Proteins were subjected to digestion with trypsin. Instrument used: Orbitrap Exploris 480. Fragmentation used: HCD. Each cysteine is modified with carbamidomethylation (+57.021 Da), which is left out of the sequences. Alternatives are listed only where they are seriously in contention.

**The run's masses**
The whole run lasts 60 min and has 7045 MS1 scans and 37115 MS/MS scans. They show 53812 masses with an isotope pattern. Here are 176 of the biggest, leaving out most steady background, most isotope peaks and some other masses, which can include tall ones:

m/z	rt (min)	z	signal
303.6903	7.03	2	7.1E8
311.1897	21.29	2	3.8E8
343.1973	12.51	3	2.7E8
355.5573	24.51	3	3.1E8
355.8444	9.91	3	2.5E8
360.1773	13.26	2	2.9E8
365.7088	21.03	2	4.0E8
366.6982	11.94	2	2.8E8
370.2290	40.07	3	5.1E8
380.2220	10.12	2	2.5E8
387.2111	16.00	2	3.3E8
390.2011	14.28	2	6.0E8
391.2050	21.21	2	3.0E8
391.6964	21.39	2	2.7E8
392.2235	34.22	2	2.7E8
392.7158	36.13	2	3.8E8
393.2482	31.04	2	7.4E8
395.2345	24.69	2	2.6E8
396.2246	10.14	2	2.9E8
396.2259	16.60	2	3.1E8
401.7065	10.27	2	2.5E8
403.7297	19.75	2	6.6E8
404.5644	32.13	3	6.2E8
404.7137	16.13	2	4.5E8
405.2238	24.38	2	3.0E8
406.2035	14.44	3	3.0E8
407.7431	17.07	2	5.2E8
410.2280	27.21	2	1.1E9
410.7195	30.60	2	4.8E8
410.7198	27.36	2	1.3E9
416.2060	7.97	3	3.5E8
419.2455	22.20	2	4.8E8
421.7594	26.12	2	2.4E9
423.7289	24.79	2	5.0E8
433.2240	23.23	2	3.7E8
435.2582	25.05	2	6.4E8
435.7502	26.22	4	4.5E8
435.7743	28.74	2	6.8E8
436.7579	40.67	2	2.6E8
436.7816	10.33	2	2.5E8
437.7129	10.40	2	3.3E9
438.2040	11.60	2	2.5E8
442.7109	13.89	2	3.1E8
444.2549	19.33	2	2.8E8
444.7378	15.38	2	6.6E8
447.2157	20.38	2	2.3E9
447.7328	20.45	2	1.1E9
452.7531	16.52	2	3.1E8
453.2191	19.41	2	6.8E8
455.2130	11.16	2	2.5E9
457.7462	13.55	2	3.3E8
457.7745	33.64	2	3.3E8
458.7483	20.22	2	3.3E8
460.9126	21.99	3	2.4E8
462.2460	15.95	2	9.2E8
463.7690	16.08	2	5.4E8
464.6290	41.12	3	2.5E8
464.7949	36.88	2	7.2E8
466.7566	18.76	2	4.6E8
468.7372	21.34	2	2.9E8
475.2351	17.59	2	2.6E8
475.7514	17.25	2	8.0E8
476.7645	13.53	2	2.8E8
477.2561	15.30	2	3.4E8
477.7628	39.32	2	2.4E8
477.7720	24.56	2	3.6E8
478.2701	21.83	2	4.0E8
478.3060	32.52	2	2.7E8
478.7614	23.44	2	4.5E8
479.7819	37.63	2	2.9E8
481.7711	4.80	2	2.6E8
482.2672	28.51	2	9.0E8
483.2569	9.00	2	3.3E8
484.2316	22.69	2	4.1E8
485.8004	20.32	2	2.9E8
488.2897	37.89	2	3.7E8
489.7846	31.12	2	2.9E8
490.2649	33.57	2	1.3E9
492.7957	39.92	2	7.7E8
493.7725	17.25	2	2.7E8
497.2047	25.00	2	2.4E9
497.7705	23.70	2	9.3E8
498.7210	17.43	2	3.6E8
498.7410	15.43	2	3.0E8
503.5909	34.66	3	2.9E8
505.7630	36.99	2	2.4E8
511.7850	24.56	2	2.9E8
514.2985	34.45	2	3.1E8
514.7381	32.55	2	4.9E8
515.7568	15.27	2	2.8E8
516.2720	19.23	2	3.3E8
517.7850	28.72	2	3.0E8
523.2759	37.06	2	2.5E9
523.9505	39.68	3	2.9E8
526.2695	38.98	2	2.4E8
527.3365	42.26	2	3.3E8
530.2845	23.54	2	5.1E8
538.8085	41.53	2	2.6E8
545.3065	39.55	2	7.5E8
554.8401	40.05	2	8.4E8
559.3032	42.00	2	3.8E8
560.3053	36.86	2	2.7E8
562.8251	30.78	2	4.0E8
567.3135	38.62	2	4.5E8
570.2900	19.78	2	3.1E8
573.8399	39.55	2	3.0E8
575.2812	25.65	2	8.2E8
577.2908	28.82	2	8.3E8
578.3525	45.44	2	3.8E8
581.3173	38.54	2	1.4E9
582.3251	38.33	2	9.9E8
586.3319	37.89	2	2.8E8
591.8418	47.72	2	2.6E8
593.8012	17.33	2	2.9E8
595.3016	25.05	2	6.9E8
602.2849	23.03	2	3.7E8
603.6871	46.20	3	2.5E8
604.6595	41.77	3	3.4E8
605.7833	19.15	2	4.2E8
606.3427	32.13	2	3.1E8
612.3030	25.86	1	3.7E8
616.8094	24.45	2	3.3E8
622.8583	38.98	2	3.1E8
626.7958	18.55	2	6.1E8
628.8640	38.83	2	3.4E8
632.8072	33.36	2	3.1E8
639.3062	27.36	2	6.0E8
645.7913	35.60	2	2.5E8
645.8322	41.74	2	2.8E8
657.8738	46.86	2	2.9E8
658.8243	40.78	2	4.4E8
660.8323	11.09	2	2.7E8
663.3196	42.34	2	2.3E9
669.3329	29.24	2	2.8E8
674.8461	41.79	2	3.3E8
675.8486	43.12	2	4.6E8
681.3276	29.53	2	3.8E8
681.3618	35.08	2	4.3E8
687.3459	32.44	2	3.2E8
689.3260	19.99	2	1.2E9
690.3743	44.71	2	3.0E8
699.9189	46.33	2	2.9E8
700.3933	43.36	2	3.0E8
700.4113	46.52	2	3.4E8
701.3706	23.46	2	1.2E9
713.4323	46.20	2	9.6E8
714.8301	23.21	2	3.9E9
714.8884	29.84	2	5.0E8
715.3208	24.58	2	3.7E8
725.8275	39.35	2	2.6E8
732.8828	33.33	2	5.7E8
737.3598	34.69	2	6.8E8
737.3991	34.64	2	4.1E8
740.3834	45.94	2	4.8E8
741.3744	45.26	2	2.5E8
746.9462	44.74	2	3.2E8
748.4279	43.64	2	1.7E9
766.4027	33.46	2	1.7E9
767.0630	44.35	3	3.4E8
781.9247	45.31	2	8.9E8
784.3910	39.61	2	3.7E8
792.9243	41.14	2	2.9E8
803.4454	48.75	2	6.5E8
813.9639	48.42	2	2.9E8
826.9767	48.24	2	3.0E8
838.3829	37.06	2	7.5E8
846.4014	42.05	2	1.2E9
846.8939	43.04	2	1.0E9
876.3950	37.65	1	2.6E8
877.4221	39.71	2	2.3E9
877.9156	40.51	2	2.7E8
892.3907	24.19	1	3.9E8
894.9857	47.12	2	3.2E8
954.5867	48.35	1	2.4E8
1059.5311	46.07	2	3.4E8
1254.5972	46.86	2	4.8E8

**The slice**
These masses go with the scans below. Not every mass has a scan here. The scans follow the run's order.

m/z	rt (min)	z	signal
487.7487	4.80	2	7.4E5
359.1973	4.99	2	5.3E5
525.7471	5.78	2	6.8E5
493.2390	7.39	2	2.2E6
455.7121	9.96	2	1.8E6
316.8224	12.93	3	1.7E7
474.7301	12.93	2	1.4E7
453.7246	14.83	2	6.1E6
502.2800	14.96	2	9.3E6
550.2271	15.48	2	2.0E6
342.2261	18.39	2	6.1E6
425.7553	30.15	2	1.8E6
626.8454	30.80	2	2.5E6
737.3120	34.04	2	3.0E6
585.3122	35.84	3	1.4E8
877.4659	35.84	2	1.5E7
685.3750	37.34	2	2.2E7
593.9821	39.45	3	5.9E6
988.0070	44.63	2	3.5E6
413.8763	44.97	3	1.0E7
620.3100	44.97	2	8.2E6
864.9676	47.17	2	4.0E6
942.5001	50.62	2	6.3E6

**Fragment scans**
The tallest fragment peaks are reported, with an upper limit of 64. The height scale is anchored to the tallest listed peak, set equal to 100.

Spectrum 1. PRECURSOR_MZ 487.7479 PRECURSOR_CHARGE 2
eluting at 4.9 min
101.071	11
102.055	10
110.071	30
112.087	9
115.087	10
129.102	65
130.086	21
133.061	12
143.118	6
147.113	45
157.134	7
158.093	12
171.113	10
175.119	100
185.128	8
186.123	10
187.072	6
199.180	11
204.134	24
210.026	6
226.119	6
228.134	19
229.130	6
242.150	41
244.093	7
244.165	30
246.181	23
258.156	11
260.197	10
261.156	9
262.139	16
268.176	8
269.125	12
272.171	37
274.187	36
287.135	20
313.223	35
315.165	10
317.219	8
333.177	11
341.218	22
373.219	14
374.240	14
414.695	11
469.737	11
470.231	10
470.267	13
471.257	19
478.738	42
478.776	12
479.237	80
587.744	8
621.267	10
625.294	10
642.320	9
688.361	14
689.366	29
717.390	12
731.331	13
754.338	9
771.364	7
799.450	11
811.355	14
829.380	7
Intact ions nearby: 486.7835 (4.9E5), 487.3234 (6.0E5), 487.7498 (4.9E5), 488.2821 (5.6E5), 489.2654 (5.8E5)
Ranking: {"QELRDEGK": "98%"}
What each peak is: {"a(1)": 101.071, "immonium E": 102.055, "immonium R-NH3": 112.087, "y(1)-H2O": 129.102, "y(1)-NH3": 130.086, "y(1)": 147.113, "y(2)-H2O": 186.123, "y(2)": 204.134, "y(3)-H2O": 315.165, "y(3)": 333.177, "b(7)^2": 414.695, "precursor-H2O^2": 478.738, "precursor-NH3^2": 479.237, "b(5)-NH3": 625.294, "b(5)": 642.320, "y(6)": 717.390, "b(6)-NH3": 754.338, "b(6)": 771.364, "b(7)-NH3": 811.355}

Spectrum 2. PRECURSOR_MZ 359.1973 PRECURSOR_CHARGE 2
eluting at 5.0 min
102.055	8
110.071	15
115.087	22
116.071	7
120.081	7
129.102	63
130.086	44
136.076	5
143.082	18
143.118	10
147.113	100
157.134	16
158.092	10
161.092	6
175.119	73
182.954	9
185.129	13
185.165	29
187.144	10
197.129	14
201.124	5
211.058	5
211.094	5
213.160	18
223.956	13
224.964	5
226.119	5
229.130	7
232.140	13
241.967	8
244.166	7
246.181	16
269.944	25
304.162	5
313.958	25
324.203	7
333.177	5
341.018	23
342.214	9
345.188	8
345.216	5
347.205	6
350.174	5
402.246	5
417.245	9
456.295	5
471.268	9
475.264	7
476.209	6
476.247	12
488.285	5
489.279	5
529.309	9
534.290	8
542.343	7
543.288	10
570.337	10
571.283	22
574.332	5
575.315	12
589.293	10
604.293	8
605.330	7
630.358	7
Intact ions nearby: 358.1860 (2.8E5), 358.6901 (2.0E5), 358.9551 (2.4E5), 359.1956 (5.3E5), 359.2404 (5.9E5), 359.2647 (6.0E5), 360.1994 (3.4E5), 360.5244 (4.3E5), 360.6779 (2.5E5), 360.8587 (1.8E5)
Ranking: {"AAVETAR": "90%"}
What each peak is: {"immonium E": 102.055, "a(2)": 115.087, "b(2)": 143.082, "y(1)-NH3": 158.092, "y(1)": 175.119, "y(2)-NH3": 229.130, "y(3)": 347.205, "y(4)": 476.247, "y(5)": 575.315}

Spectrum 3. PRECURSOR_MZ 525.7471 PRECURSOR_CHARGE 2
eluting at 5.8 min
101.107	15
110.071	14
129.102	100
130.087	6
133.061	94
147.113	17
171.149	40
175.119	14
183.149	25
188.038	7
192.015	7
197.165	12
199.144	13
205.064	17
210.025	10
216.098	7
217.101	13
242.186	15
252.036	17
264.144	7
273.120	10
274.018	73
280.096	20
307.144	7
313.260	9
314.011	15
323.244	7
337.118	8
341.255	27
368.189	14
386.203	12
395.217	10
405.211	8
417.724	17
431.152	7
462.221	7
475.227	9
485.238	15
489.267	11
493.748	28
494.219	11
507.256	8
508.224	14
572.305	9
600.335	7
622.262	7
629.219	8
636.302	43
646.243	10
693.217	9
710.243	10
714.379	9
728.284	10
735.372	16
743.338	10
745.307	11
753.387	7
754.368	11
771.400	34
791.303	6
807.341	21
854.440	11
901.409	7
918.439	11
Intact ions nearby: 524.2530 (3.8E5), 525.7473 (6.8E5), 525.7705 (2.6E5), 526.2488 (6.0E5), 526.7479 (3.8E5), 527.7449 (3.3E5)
Ranking: {"KIVSDGNGM[Oxidation]N": "99%"}
What each peak is: {"a(1)": 101.107, "y(1)": 133.061, "y(2)-CH4SO": 216.098, "b(2)": 242.186, "y(3)-CH4SO": 273.120, "y(2)": 280.096, "a(3)": 313.260, "b(3)-H2O": 323.244, "y(3)": 337.118, "b(3)": 341.255, "b(8)^2": 386.203, "precursor-CH4SO^2": 493.748, "b(6)": 600.335, "y(7)-CH4SO": 646.243, "y(7)-NH3": 693.217, "y(7)": 710.243, "b(7)": 714.379, "y(8)-CH4SO": 745.307, "b(8)-H2O": 753.387, "b(8)-NH3": 754.368, "b(8)": 771.400, "y(8)-H2O": 791.303, "b(9)-CH4SO": 854.440, "b(9)-NH3": 901.409, "b(9)": 918.439}

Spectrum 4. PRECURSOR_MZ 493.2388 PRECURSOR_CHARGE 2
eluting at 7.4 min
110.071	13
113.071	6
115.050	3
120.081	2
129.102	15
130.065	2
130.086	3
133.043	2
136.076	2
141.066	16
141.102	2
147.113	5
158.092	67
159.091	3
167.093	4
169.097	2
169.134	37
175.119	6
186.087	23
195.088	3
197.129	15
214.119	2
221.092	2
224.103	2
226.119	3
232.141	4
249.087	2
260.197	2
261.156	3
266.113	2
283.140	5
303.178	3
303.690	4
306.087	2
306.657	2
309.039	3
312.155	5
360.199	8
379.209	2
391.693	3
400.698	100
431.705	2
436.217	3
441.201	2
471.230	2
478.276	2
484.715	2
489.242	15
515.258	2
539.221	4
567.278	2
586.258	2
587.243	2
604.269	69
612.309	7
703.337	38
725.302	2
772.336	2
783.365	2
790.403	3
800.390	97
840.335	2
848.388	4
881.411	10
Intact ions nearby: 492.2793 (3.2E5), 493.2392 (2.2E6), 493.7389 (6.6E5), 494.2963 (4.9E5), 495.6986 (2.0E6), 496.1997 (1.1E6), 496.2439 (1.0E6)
Ranking: {"NAPVDEQGR": "99%"}
What each peak is: {"internal AP-CO": 141.102, "a(2)": 158.092, "internal AP": 169.097, "internal PV-CO": 169.134, "y(1)": 175.119, "b(2)": 186.087, "internal PV": 197.129, "y(2)": 232.141, "b(3)-NH3": 266.113, "b(3)": 283.140, "internal PVD": 312.155, "y(3)": 360.199, "y(7)-H2O^2": 391.693, "y(7)^2": 400.698, "y(8)^2": 436.217, "internal PVDE": 441.201, "y(4)-H2O": 471.230, "y(4)": 489.242, "y(5)-H2O": 586.258, "y(5)-NH3": 587.243, "y(5)": 604.269, "y(6)": 703.337, "y(7)-NH3": 783.365, "y(7)": 800.390}

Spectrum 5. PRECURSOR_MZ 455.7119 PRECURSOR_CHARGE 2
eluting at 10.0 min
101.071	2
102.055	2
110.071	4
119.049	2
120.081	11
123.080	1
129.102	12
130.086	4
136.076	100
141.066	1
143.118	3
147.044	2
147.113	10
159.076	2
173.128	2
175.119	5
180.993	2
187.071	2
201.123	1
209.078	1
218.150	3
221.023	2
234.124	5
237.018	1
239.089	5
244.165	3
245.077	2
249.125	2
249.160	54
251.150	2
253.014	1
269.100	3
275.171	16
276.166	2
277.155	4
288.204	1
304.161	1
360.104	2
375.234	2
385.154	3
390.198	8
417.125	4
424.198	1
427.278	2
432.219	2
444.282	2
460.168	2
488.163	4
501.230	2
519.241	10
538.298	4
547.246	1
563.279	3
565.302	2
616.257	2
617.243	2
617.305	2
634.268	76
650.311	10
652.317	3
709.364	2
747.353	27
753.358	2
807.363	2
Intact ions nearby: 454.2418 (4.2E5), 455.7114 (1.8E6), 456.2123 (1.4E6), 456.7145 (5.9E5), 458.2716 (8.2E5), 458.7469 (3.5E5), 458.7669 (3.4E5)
Ranking: {"YIDEDGAK": "99%"}
What each peak is: {"immonium E": 102.055, "y(1)-H2O": 129.102, "y(1)-NH3": 130.086, "immonium Y": 136.076, "y(1)": 147.113, "y(2)-NH3": 201.123, "y(2)": 218.150, "internal DE": 245.077, "a(2)": 249.160, "y(3)": 275.171, "b(2)": 277.155, "internal DED": 360.104, "y(4)": 390.198, "internal DEDG": 417.125, "y(5)-H2O": 501.230, "y(5)": 519.241, "y(6)-H2O": 616.257, "y(6)-NH3": 617.243, "y(6)": 634.268, "y(7)": 747.353}

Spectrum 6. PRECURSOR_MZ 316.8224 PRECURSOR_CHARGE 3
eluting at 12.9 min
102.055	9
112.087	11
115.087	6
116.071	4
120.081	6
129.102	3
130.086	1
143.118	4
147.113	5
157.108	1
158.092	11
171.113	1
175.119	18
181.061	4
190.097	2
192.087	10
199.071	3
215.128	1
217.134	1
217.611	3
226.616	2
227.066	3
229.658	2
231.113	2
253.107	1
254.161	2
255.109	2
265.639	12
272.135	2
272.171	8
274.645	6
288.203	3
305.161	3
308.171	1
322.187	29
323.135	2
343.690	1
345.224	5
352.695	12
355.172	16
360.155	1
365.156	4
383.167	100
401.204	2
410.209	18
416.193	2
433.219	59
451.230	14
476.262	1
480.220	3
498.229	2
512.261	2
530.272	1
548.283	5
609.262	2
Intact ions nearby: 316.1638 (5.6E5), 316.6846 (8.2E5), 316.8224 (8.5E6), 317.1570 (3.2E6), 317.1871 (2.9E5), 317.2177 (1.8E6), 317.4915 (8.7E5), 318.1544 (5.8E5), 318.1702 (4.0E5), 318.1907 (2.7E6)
Ranking: {"EDRPEFR": "99%"}
What each peak is: {"a(1)": 102.055, "immonium R-NH3": 112.087, "immonium F": 120.081, "y(1)-H2O": 157.108, "y(1)-NH3": 158.092, "y(1)": 175.119, "b(3)-H2O^2": 192.087, "b(2)-H2O": 227.066, "internal RP": 254.161, "y(4)-H2O^2": 265.639, "internal DR": 272.135, "y(4)^2": 274.645, "y(2)-NH3": 305.161, "y(2)": 322.187, "y(5)-H2O^2": 343.690, "y(5)^2": 352.695, "b(3)-H2O": 383.167, "y(6)-H2O^2": 401.204, "y(6)^2": 410.209, "y(3)-H2O": 433.219, "y(3)": 451.230, "b(4)-H2O": 480.220, "b(4)": 498.229, "y(4)-H2O": 530.272, "y(4)": 548.283, "b(5)-H2O": 609.262}

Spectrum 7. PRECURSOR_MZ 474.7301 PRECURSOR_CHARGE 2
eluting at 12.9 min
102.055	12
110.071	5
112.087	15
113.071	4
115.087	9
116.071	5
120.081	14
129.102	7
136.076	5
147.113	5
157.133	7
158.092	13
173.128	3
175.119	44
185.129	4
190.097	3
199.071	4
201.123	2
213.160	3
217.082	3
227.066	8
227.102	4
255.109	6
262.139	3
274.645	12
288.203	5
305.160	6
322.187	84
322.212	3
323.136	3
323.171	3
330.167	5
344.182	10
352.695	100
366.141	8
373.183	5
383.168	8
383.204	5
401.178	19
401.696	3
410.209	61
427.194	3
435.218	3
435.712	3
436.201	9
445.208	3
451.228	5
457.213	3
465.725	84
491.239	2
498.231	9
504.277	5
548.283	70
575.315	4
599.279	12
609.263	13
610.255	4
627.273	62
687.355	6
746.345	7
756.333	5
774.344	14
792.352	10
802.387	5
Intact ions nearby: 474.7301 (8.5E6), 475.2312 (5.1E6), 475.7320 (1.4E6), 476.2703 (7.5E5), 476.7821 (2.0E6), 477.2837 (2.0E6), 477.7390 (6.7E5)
Same neutral mass as scan 6, at another charge and at about the same time. The peaks in common include scan 6's b(4), y(1), y(2), y(3), y(4), y(4)^2, y(5)^2 and y(6)^2.
Ranking: {"EDRPEFR": "99%"}
What each peak is: {"a(1)": 102.055, "immonium R-NH3": 112.087, "immonium F": 120.081, "y(1)-NH3": 158.092, "y(1)": 175.119, "a(2)": 217.082, "b(2)-H2O": 227.066, "internal PE": 227.102, "y(4)^2": 274.645, "y(2)-NH3": 305.160, "y(2)": 322.187, "y(5)-NH3^2": 344.182, "y(5)^2": 352.695, "a(3)": 373.183, "b(3)-H2O": 383.168, "internal RPE": 383.204, "b(3)": 401.178, "y(6)-NH3^2": 401.696, "y(6)^2": 410.209, "y(3)": 451.228, "precursor-H2O^2": 465.725, "b(4)": 498.231, "y(4)": 548.283, "a(5)": 599.279, "b(5)-H2O": 609.263, "b(5)": 627.273, "y(5)-NH3": 687.355, "a(6)": 746.345, "b(6)-H2O": 756.333, "b(6)": 774.344, "y(6)-NH3": 802.387}

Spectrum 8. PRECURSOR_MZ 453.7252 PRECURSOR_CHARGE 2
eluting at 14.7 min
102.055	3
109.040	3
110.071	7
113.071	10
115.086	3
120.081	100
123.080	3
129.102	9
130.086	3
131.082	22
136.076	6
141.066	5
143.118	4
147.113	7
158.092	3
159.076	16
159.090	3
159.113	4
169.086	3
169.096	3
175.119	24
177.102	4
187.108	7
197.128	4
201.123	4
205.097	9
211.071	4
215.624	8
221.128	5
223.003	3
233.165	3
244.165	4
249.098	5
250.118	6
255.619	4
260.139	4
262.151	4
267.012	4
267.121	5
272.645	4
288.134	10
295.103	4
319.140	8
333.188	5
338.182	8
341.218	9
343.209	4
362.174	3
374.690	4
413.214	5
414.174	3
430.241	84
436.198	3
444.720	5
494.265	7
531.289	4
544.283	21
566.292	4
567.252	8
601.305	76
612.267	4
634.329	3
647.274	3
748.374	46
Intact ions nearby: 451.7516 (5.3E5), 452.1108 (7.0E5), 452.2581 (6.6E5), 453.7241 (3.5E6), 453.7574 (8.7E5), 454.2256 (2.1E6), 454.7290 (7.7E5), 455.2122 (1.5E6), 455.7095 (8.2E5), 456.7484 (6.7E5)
Ranking: {"GTFGNPASR": "99%"}
What each peak is: {"immonium F": 120.081, "a(2)": 131.082, "b(2)-H2O": 141.066, "y(1)-NH3": 158.092, "b(2)": 159.076, "internal PA": 169.096, "y(1)": 175.119, "internal FG-CO": 177.102, "internal FG": 205.097, "y(4)^2": 215.624, "y(2)": 262.151, "y(5)^2": 272.645, "b(3)-H2O": 288.134, "internal FGN": 319.140, "y(3)": 333.188, "y(7)^2": 374.690, "y(4)-NH3": 413.214, "y(4)": 430.241, "precursor-H2O^2": 444.720, "y(5)": 544.283, "y(6)": 601.305, "y(7)": 748.374}

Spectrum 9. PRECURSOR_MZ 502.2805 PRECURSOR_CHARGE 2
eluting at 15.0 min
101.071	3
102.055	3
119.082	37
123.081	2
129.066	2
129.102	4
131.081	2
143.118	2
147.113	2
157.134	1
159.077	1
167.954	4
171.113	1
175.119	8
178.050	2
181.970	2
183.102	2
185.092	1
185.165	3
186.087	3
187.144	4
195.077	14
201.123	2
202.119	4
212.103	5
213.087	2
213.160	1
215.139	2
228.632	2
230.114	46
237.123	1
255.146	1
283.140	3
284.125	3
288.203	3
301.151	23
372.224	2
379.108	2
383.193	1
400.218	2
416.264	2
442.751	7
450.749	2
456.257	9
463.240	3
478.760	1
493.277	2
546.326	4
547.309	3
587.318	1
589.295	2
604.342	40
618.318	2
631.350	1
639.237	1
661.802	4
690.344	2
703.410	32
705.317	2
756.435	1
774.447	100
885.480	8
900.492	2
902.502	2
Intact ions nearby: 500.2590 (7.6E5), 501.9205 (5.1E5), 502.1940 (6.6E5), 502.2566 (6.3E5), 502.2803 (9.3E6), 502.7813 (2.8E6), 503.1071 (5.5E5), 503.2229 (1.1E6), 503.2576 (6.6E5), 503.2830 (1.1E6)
Ranking: {"TQAVTSQIR": "99%"}
What each peak is: {"immonium Q": 101.071, "internal AV-CO": 143.118, "internal AV": 171.113, "y(1)": 175.119, "internal VT": 201.123, "a(2)": 202.119, "b(2)-H2O": 212.103, "b(2)-NH3": 213.087, "b(2)": 230.114, "b(3)-H2O": 283.140, "b(3)-NH3": 284.125, "y(2)": 288.203, "b(3)": 301.151, "a(4)": 372.224, "b(4)-NH3": 383.193, "b(4)": 400.218, "y(3)": 416.264, "y(8)-H2O^2": 442.751, "precursor-H2O^2": 493.277, "y(5)-NH3": 587.318, "y(5)": 604.342, "y(6)": 703.410, "y(7)-H2O": 756.435, "y(7)": 774.447, "y(8)-NH3": 885.480, "y(8)": 902.502}

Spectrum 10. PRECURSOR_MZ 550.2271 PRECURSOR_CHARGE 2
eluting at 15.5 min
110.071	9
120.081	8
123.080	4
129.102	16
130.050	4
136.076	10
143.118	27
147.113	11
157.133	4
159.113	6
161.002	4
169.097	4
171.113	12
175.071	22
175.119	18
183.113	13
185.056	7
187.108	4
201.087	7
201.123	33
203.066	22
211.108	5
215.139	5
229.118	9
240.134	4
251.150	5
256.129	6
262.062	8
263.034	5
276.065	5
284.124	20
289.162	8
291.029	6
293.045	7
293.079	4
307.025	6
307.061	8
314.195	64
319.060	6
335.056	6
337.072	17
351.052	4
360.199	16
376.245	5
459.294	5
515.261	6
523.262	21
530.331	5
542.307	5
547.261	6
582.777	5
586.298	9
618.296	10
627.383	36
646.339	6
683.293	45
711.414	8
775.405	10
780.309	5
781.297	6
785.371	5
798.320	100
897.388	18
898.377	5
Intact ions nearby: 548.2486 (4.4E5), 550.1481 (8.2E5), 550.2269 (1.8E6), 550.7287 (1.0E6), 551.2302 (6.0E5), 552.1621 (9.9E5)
Ranking: {"DSVDCYANR": "99%"}
What each peak is: {"immonium Y": 136.076, "internal SV-CO": 159.113, "internal SV-H2O": 169.097, "a(2)": 175.071, "y(1)": 175.119, "b(2)-H2O": 185.056, "internal SV": 187.108, "b(2)": 203.066, "internal DC": 276.065, "b(3)-H2O": 284.124, "y(2)": 289.162, "y(3)": 360.199, "y(4)": 523.262, "y(5)": 683.293, "y(6)-H2O": 780.309, "y(6)-NH3": 781.297, "y(6)": 798.320, "y(7)": 897.388}

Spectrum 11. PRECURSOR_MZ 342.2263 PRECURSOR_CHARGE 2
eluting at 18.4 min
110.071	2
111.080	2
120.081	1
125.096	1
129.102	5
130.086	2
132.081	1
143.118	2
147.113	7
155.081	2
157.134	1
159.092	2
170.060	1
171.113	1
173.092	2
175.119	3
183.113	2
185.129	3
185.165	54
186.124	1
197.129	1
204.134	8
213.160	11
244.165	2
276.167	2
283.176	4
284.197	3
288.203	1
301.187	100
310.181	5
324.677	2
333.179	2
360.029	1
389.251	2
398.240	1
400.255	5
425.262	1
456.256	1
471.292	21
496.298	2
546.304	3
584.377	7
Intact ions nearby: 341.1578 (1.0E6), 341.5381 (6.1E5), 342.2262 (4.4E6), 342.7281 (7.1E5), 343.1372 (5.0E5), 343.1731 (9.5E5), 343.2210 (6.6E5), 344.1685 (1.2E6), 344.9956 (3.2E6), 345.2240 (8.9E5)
Ranking: {"VIAVPGK": "99%"}
What each peak is: {"y(1)-H2O": 129.102, "y(1)-NH3": 130.086, "internal AV-CO": 143.118, "y(1)": 147.113, "internal PG": 155.081, "internal IA-CO": 157.134, "internal AV": 171.113, "internal IA": 185.129, "a(2)": 185.165, "y(2)-H2O": 186.124, "internal VP": 197.129, "y(2)": 204.134, "b(2)": 213.160, "y(3)-H2O": 283.176, "b(3)": 284.197, "y(3)": 301.187, "y(4)": 400.255, "y(5)": 471.292, "y(6)": 584.377}

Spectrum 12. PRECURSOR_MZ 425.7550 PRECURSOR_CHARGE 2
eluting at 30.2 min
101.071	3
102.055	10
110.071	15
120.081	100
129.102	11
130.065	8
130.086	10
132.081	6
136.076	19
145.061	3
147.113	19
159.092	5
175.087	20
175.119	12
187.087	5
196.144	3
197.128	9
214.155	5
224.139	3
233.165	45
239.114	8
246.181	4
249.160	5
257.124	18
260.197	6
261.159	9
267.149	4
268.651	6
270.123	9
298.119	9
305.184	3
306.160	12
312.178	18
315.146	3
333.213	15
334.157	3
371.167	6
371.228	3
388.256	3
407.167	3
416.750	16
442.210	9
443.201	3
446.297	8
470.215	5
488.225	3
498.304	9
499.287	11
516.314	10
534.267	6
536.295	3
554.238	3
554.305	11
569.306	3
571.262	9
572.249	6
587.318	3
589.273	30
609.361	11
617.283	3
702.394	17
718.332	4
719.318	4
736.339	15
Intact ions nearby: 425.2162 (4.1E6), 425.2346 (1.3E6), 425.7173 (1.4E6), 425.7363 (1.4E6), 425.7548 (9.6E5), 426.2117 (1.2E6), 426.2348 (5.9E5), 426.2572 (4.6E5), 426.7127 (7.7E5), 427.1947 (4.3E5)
Ranking: {"QLYISVK": "99%"}
What each peak is: {"a(1)": 101.071, "y(1)-H2O": 129.102, "y(1)-NH3": 130.086, "immonium Y": 136.076, "y(1)": 147.113, "a(2)": 214.155, "b(2)-H2O": 224.139, "y(2)": 246.181, "y(5)^2": 305.184, "y(3)": 333.213, "precursor-H2O^2": 416.750, "y(4)": 446.297, "b(5)-H2O": 587.318, "y(5)": 609.361}

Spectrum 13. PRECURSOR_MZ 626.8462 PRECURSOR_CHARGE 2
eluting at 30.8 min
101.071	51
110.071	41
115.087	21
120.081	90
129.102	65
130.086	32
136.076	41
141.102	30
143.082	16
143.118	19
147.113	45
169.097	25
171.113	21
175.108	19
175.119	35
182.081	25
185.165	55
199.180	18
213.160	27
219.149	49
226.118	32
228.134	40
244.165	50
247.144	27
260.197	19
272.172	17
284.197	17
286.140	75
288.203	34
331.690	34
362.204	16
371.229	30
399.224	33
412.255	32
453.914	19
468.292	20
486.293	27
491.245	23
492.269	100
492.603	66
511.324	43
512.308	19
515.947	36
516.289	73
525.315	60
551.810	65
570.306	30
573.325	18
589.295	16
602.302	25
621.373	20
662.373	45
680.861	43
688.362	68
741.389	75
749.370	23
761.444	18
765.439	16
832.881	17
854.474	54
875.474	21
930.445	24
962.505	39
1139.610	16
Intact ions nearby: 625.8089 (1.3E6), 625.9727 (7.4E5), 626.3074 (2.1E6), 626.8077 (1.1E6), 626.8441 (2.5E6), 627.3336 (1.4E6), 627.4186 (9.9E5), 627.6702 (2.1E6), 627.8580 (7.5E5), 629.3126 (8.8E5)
Ranking: {"LGDLLIHEGSAK": "99%"}
What each peak is: {"immonium H": 110.071, "y(1)-H2O": 129.102, "y(1)-NH3": 130.086, "a(2)": 143.118, "y(1)": 147.113, "b(2)": 171.113, "b(3)": 286.140, "y(4)": 362.204, "a(4)": 371.229, "b(4)": 399.224, "y(5)": 491.245, "b(5)": 512.308, "y(11)^2": 570.306, "y(7)": 741.389, "y(8)": 854.474, "y(11)": 1139.610}

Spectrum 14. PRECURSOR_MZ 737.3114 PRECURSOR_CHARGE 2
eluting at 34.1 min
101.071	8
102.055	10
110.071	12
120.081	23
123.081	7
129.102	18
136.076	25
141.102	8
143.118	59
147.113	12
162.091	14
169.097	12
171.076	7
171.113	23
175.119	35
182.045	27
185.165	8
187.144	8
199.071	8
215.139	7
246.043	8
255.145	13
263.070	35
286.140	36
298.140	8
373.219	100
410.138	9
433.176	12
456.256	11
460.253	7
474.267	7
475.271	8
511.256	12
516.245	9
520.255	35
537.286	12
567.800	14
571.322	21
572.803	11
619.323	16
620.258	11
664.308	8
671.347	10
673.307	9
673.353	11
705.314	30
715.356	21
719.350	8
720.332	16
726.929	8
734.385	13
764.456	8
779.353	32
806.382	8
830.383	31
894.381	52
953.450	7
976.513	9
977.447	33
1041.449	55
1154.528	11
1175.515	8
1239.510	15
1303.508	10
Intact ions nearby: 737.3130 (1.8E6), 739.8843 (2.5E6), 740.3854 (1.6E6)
Ranking: {"GIDM[Oxidation]FDCVM[Oxidation]PTR": "99%"}
What each peak is: {"immonium F": 120.081, "a(2)": 143.118, "b(2)": 171.113, "y(1)": 175.119, "internal DM[Oxidation]": 263.070, "b(3)": 286.140, "y(3)": 373.219, "internal DM[Oxidation]F": 410.138, "b(4)": 433.176, "y(4)-CH4SO": 456.256, "b(5)-CH4SO": 516.245, "y(4)": 520.255, "y(5)": 619.323, "precursor-CH4SO^2": 705.314, "y(6)-CH4SO": 715.356, "y(6)": 779.353, "y(7)-CH4SO": 830.383, "y(7)": 894.381, "y(8)-CH4SO": 977.447, "y(8)": 1041.449, "y(10)-CH4SO": 1239.510, "y(10)": 1303.508}

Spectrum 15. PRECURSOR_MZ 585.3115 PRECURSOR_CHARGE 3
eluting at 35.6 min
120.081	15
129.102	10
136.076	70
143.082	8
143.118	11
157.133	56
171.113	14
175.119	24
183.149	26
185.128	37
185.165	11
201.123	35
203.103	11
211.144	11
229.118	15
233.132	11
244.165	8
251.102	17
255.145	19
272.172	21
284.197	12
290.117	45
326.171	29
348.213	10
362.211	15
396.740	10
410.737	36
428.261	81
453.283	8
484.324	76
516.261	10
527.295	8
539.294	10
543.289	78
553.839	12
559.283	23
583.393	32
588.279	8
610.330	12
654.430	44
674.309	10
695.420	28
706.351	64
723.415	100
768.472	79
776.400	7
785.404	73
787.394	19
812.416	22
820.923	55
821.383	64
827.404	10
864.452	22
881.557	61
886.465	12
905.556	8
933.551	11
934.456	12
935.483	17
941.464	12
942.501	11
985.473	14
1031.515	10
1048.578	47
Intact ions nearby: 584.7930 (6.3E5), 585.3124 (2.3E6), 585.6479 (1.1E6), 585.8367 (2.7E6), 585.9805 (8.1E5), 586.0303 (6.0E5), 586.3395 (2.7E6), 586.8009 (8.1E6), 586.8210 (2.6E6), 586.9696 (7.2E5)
Ranking: {"LAGERPVPIDYDGVPR": "99%"}
What each peak is: {"immonium Y": 136.076, "a(2)": 157.133, "y(1)": 175.119, "internal PI-CO": 183.149, "b(2)": 185.128, "internal ID-CO": 201.123, "internal PI": 211.144, "internal ID": 229.118, "y(2)-NH3": 255.145, "y(2)": 272.172, "internal PID": 326.171, "b(7)^2": 362.211, "b(8)^2": 410.737, "y(4)": 428.261, "y(9)^2": 516.261, "b(5)": 527.295, "y(5)": 543.289, "a(7)": 695.420, "y(6)": 706.351, "b(7)": 723.415, "y(14)-H2O^2": 776.400, "y(14)^2": 785.404, "y(15)-NH3^2": 812.416, "y(15)^2": 820.923, "y(7)": 821.383, "a(9)": 905.556, "b(9)": 933.551, "y(8)": 934.456, "y(9)": 1031.515, "b(10)": 1048.578}

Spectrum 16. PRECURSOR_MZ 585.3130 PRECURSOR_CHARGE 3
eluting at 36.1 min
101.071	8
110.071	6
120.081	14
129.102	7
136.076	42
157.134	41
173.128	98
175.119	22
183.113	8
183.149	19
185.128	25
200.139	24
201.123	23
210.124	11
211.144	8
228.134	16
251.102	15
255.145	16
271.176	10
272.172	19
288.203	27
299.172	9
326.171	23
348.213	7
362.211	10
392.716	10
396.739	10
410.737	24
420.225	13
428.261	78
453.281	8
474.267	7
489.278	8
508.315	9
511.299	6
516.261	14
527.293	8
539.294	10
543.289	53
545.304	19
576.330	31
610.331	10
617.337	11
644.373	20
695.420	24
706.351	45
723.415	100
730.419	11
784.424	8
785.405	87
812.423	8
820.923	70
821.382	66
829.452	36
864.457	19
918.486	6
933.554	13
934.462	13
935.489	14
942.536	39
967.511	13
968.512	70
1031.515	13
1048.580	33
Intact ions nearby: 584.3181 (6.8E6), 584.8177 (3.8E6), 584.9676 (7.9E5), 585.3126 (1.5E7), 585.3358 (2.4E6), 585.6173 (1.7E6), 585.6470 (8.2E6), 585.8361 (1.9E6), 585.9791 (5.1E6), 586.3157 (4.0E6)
Same precursor as scan 15. Recurring here: that scan's y(5), y(6), y(7), y(8), y(9), y(9)^2, y(14)^2 and y(15)^2.
Ranking: {"LAGERPVPIDYDGVPR": "99%"}
What each peak is: {"immonium Y": 136.076, "a(2)": 157.134, "y(1)": 175.119, "internal PI-CO": 183.149, "b(2)": 185.128, "internal PI": 211.144, "y(2)-NH3": 255.145, "y(2)": 272.172, "internal PID": 326.171, "b(7)^2": 362.211, "b(8)^2": 410.737, "y(4)": 428.261, "y(9)^2": 516.261, "b(5)": 527.293, "y(5)": 543.289, "a(7)": 695.420, "y(6)": 706.351, "b(7)": 723.415, "y(14)^2": 785.405, "y(15)^2": 820.923, "y(7)": 821.382, "b(9)": 933.554, "y(8)": 934.462, "y(9)": 1031.515, "b(10)": 1048.580}
Another precursor seems to contribute: QVIGQVAADLR [z=2] - b(2) 228.134, y(2) 288.203, y(4) 474.267, y(5) 545.304, y(6) 644.373, y(8) 829.452, y(9) 942.536

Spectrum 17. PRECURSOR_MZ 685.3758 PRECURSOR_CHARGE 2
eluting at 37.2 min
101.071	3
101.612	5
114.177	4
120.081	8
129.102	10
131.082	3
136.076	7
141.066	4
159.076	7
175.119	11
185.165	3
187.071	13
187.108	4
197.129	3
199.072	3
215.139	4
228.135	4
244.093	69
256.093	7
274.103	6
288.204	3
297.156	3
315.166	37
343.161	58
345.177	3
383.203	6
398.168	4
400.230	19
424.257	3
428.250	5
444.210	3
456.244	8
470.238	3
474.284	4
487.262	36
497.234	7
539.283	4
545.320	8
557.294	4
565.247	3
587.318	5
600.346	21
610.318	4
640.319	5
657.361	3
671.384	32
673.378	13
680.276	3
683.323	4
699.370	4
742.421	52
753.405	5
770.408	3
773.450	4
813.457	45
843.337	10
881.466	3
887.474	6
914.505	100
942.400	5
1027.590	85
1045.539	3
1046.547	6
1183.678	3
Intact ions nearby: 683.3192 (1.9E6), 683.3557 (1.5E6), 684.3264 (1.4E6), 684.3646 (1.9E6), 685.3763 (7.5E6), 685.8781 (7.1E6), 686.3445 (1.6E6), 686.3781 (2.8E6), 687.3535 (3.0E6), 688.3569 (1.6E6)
Ranking: {"DAGVITAAALSPQR": "99%"}
What each peak is: {"immonium Q": 101.071, "a(2)": 159.076, "y(1)": 175.119, "b(2)": 187.071, "internal IT-H2O": 197.129, "internal IT": 215.139, "internal AGV": 228.135, "b(3)": 244.093, "a(4)": 315.166, "b(4)": 343.161, "y(3)-NH3": 383.203, "y(3)": 400.230, "a(5)": 428.250, "b(5)": 456.244, "y(4)-NH3": 470.238, "y(4)": 487.262, "b(6)-H2O": 539.283, "b(6)": 557.294, "y(5)": 600.346, "b(7)-H2O": 610.318, "y(6)": 671.384, "b(8)": 699.370, "y(7)": 742.421, "b(9)": 770.408, "y(8)": 813.457, "y(9)": 914.505, "y(10)": 1027.590, "y(12)": 1183.678}

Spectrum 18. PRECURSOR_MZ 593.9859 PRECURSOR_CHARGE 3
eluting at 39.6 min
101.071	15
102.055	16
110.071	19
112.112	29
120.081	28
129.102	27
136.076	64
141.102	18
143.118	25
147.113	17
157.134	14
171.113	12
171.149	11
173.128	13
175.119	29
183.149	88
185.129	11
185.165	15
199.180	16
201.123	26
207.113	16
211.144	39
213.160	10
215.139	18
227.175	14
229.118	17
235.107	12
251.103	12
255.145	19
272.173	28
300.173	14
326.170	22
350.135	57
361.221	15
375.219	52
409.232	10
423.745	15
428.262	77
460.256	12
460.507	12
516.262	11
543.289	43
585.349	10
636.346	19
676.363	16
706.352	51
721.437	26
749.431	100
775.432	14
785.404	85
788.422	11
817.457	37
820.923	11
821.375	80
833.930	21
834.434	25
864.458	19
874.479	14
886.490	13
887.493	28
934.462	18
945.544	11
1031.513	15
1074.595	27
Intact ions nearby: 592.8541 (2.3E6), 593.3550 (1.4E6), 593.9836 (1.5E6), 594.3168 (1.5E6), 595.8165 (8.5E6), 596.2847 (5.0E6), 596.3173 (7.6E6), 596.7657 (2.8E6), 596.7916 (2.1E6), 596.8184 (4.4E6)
Relative to scan 16, the neutral mass is about 26.02 Da heavier. Recurring here: scan 16's y(5), y(6), y(7), y(8), y(9), y(9)^2, y(14)^2 and y(15)^2. Shifted by that mass, divided by the ion's charge: scan 16's b(2) to 211.144, b(7) to 749.431, b(7)^2 to 375.219, b(8)^2 to 423.745, b(10) to 1074.595.
Ranking: {"[Delta:H(2)C(2)]-LAGERPVPIDYDGVPR": "70%"}
What each peak is: {"immonium E": 102.055, "a(1)": 112.112, "immonium Y": 136.076, "y(1)": 175.119, "a(2)": 183.149, "internal ID-CO": 201.123, "b(2)": 211.144, "internal ID": 229.118, "y(2)-NH3": 255.145, "y(2)": 272.173, "internal PID": 326.170, "b(7)^2": 375.219, "b(8)^2": 423.745, "y(4)": 428.262, "y(9)^2": 516.262, "y(5)": 543.289, "y(6)": 706.352, "a(7)": 721.437, "b(7)": 749.431, "y(14)^2": 785.404, "y(15)^2": 820.923, "y(7)": 821.375, "y(8)": 934.462, "y(9)": 1031.513, "b(10)": 1074.595}

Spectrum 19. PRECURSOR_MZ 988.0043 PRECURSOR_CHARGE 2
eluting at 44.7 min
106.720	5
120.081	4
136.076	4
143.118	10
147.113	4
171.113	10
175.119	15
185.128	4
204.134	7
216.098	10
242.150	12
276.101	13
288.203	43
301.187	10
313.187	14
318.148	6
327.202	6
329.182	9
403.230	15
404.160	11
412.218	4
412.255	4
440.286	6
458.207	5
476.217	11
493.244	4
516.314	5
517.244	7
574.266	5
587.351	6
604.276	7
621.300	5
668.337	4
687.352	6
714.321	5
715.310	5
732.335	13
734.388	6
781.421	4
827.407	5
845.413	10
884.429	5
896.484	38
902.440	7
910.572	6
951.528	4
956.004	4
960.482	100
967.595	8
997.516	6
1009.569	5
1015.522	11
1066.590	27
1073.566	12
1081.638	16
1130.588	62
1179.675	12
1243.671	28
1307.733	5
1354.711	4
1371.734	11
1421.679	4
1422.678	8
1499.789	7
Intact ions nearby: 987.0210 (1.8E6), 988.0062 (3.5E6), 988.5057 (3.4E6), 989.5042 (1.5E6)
Ranking: {"SAGIM[Oxidation]QQLGLPEM[Oxidation]AIDIR": "99%"}
What each peak is: {"internal GI-CO": 143.118, "internal GI": 171.113, "y(1)": 175.119, "internal AI": 185.128, "b(3)": 216.098, "internal QL": 242.150, "internal M[Oxidation]Q": 276.101, "y(2)": 288.203, "a(4)": 301.187, "internal GIM[Oxidation]": 318.148, "b(4)": 329.182, "y(3)": 403.230, "internal M[Oxidation]QQ": 404.160, "b(5)-CH4SO": 412.218, "internal QLGL": 412.255, "b(5)-H2O": 458.207, "b(5)": 476.217, "y(4)": 516.314, "internal IM[Oxidation]QQ": 517.244, "y(5)": 587.351, "b(6)": 604.276, "b(7)-CH4SO": 668.337, "b(7)-H2O": 714.321, "b(7)-NH3": 715.310, "b(7)": 732.335, "y(6)": 734.388, "b(8)-CH4SO": 781.421, "b(8)-H2O": 827.407, "b(8)": 845.413, "b(9)-H2O": 884.429, "y(8)-CH4SO": 896.484, "b(9)": 902.440, "b(10)-CH4SO": 951.528, "precursor-CH4SO^2": 956.004, "y(8)": 960.482, "b(10)-H2O": 997.516, "y(9)-CH4SO": 1009.569, "b(10)": 1015.522, "y(10)-CH4SO": 1066.590, "y(9)": 1073.566, "y(10)": 1130.588, "y(11)-CH4SO": 1179.675, "y(11)": 1243.671, "y(12)-CH4SO": 1307.733, "y(12)-NH3": 1354.711, "y(12)": 1371.734, "y(13)": 1499.789}

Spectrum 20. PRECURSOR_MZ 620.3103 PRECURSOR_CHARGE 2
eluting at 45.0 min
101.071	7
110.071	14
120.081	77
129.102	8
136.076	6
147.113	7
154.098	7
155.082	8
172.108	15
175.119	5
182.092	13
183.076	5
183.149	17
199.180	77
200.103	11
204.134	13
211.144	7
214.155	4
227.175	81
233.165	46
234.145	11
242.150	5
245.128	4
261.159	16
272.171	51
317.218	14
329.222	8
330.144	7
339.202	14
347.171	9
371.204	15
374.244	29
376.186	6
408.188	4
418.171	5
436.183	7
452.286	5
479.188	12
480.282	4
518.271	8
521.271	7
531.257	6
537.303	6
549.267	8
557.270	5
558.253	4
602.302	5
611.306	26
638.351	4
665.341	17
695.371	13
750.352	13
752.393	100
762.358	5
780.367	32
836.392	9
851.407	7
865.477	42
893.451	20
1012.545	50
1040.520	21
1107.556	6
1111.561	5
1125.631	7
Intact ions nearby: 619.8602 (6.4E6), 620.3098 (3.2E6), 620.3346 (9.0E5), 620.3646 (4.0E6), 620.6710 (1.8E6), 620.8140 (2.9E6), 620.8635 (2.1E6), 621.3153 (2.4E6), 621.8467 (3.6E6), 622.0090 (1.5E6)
Ranking: {"QAFLDFFHSK": "99%"}
What each peak is: {"a(1)": 101.071, "immonium H": 110.071, "immonium F": 120.081, "y(1)-H2O": 129.102, "y(1)": 147.113, "a(2)": 172.108, "b(2)-H2O": 182.092, "b(2)-NH3": 183.076, "b(2)": 200.103, "y(2)": 234.145, "b(3)-NH3": 330.144, "b(3)": 347.171, "y(3)": 371.204, "internal FLD": 376.186, "y(4)": 518.271, "b(5)-H2O": 557.270, "b(5)-NH3": 558.253, "precursor-H2O^2": 611.306, "y(5)": 665.341, "y(6)-H2O": 762.358, "y(6)": 780.367, "b(7)-H2O": 851.407, "y(7)": 893.451, "y(8)": 1040.520, "y(9)": 1111.561}

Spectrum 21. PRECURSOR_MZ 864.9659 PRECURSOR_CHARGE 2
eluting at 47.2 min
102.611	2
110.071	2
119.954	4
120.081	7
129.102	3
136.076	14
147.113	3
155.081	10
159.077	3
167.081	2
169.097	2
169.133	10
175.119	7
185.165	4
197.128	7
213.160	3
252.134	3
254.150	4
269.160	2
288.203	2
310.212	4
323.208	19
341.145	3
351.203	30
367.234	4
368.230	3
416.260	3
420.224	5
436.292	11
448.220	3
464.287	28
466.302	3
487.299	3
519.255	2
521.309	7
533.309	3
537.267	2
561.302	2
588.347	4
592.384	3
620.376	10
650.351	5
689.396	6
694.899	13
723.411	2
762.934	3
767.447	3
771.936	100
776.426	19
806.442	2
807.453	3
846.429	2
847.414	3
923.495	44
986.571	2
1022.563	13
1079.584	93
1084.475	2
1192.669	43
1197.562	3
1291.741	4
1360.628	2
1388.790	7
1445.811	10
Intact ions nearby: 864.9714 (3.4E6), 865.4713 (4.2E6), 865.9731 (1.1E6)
Ranking: {"DAPGPVLGVFSTTAQIR": "99%"}
What each peak is: {"immonium F": 120.081, "internal PG": 155.081, "a(2)": 159.077, "internal AP": 169.097, "internal PV-CO": 169.133, "y(1)": 175.119, "internal VL-CO": 185.165, "internal PV": 197.128, "internal VL": 213.160, "internal PGP": 252.134, "internal GPV": 254.150, "y(2)": 288.203, "internal PVL": 310.212, "b(4)": 341.145, "internal PGPV": 351.203, "internal GPVL": 367.234, "y(3)": 416.260, "internal PGPVL": 464.287, "internal PVLGV": 466.302, "y(4)": 487.299, "b(6)-H2O": 519.255, "internal PGPVLG": 521.309, "b(6)": 537.267, "y(5)": 588.347, "b(7)": 650.351, "y(6)": 689.396, "y(13)^2": 694.899, "y(14)^2": 723.411, "y(15)-H2O^2": 762.934, "y(15)^2": 771.936, "y(7)": 776.426, "b(9)": 806.442, "y(16)^2": 807.453, "y(8)": 923.495, "y(9)": 1022.563, "y(10)": 1079.584, "y(11)": 1192.669, "y(12)": 1291.741, "y(13)": 1388.790, "y(14)": 1445.811}

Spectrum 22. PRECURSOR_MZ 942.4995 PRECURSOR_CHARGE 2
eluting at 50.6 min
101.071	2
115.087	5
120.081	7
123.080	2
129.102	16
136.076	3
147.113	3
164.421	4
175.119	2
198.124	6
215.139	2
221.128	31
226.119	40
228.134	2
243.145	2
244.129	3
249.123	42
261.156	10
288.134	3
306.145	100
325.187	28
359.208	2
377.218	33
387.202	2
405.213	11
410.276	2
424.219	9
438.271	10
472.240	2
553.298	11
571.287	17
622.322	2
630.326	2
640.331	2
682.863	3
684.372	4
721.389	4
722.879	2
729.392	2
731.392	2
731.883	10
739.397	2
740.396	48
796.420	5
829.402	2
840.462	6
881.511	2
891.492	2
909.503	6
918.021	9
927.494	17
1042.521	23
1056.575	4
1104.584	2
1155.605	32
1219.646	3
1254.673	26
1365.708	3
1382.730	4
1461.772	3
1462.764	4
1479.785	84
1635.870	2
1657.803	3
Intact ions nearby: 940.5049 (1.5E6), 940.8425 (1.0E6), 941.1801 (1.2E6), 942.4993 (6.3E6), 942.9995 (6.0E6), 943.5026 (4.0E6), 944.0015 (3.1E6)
Ranking: {"TFGVPQVIDSVGIFYNK": "99%"}
What each peak is: {"immonium Q": 101.071, "immonium F": 120.081, "y(1)-H2O": 129.102, "immonium Y": 136.076, "y(1)": 147.113, "internal PQ-CO": 198.124, "a(2)": 221.128, "internal PQ": 226.119, "internal QV": 228.134, "y(2)-H2O": 243.145, "y(2)-NH3": 244.129, "b(2)": 249.123, "y(2)": 261.156, "b(3)-H2O": 288.134, "b(3)": 306.145, "internal VPQ": 325.187, "a(4)": 377.218, "b(4)-H2O": 387.202, "b(4)": 405.213, "y(3)": 424.219, "internal PQVI": 438.271, "internal PQVID": 553.298, "y(4)": 571.287, "b(6)": 630.326, "internal PQVIDS": 640.331, "y(12)-H2O^2": 682.863, "y(5)": 684.372, "b(7)": 729.392, "y(13)-H2O^2": 731.392, "y(13)-NH3^2": 731.883, "y(13)^2": 740.396, "y(7)": 840.462, "y(8)": 927.494, "y(9)": 1042.521, "y(10)": 1155.605, "y(11)": 1254.673, "y(12)-NH3": 1365.708, "y(12)": 1382.730, "y(13)-H2O": 1461.772, "y(13)-NH3": 1462.764, "y(13)": 1479.785, "y(15)": 1635.870}

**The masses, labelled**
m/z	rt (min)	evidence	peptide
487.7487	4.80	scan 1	QELRDEGK
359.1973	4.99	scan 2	AAVETAR
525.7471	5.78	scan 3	KIVSDGNGM[Oxidation]N
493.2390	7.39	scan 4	NAPVDEQGR
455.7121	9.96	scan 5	YIDEDGAK
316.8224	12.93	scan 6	EDRPEFR
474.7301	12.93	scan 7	EDRPEFR
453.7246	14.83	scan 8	GTFGNPASR
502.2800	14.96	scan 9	TQAVTSQIR
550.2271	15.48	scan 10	DSVDCYANR
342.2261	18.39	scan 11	VIAVPGK
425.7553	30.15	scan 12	QLYISVK
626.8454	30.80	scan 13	LGDLLIHEGSAK
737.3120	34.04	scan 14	GIDM[Oxidation]FDCVM[Oxidation]PTR
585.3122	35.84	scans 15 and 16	LAGERPVPIDYDGVPR
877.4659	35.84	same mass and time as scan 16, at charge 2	LAGERPVPIDYDGVPR
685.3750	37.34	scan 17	DAGVITAAALSPQR
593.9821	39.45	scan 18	[Delta:H(2)C(2)]-LAGERPVPIDYDGVPR (uncertain)
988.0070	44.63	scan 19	SAGIM[Oxidation]QQLGLPEM[Oxidation]AIDIR
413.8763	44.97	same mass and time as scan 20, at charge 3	QAFLDFFHSK
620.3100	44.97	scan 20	QAFLDFFHSK
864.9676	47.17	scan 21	DAPGPVLGVFSTTAQIR
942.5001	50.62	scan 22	TFGVPQVIDSVGIFYNK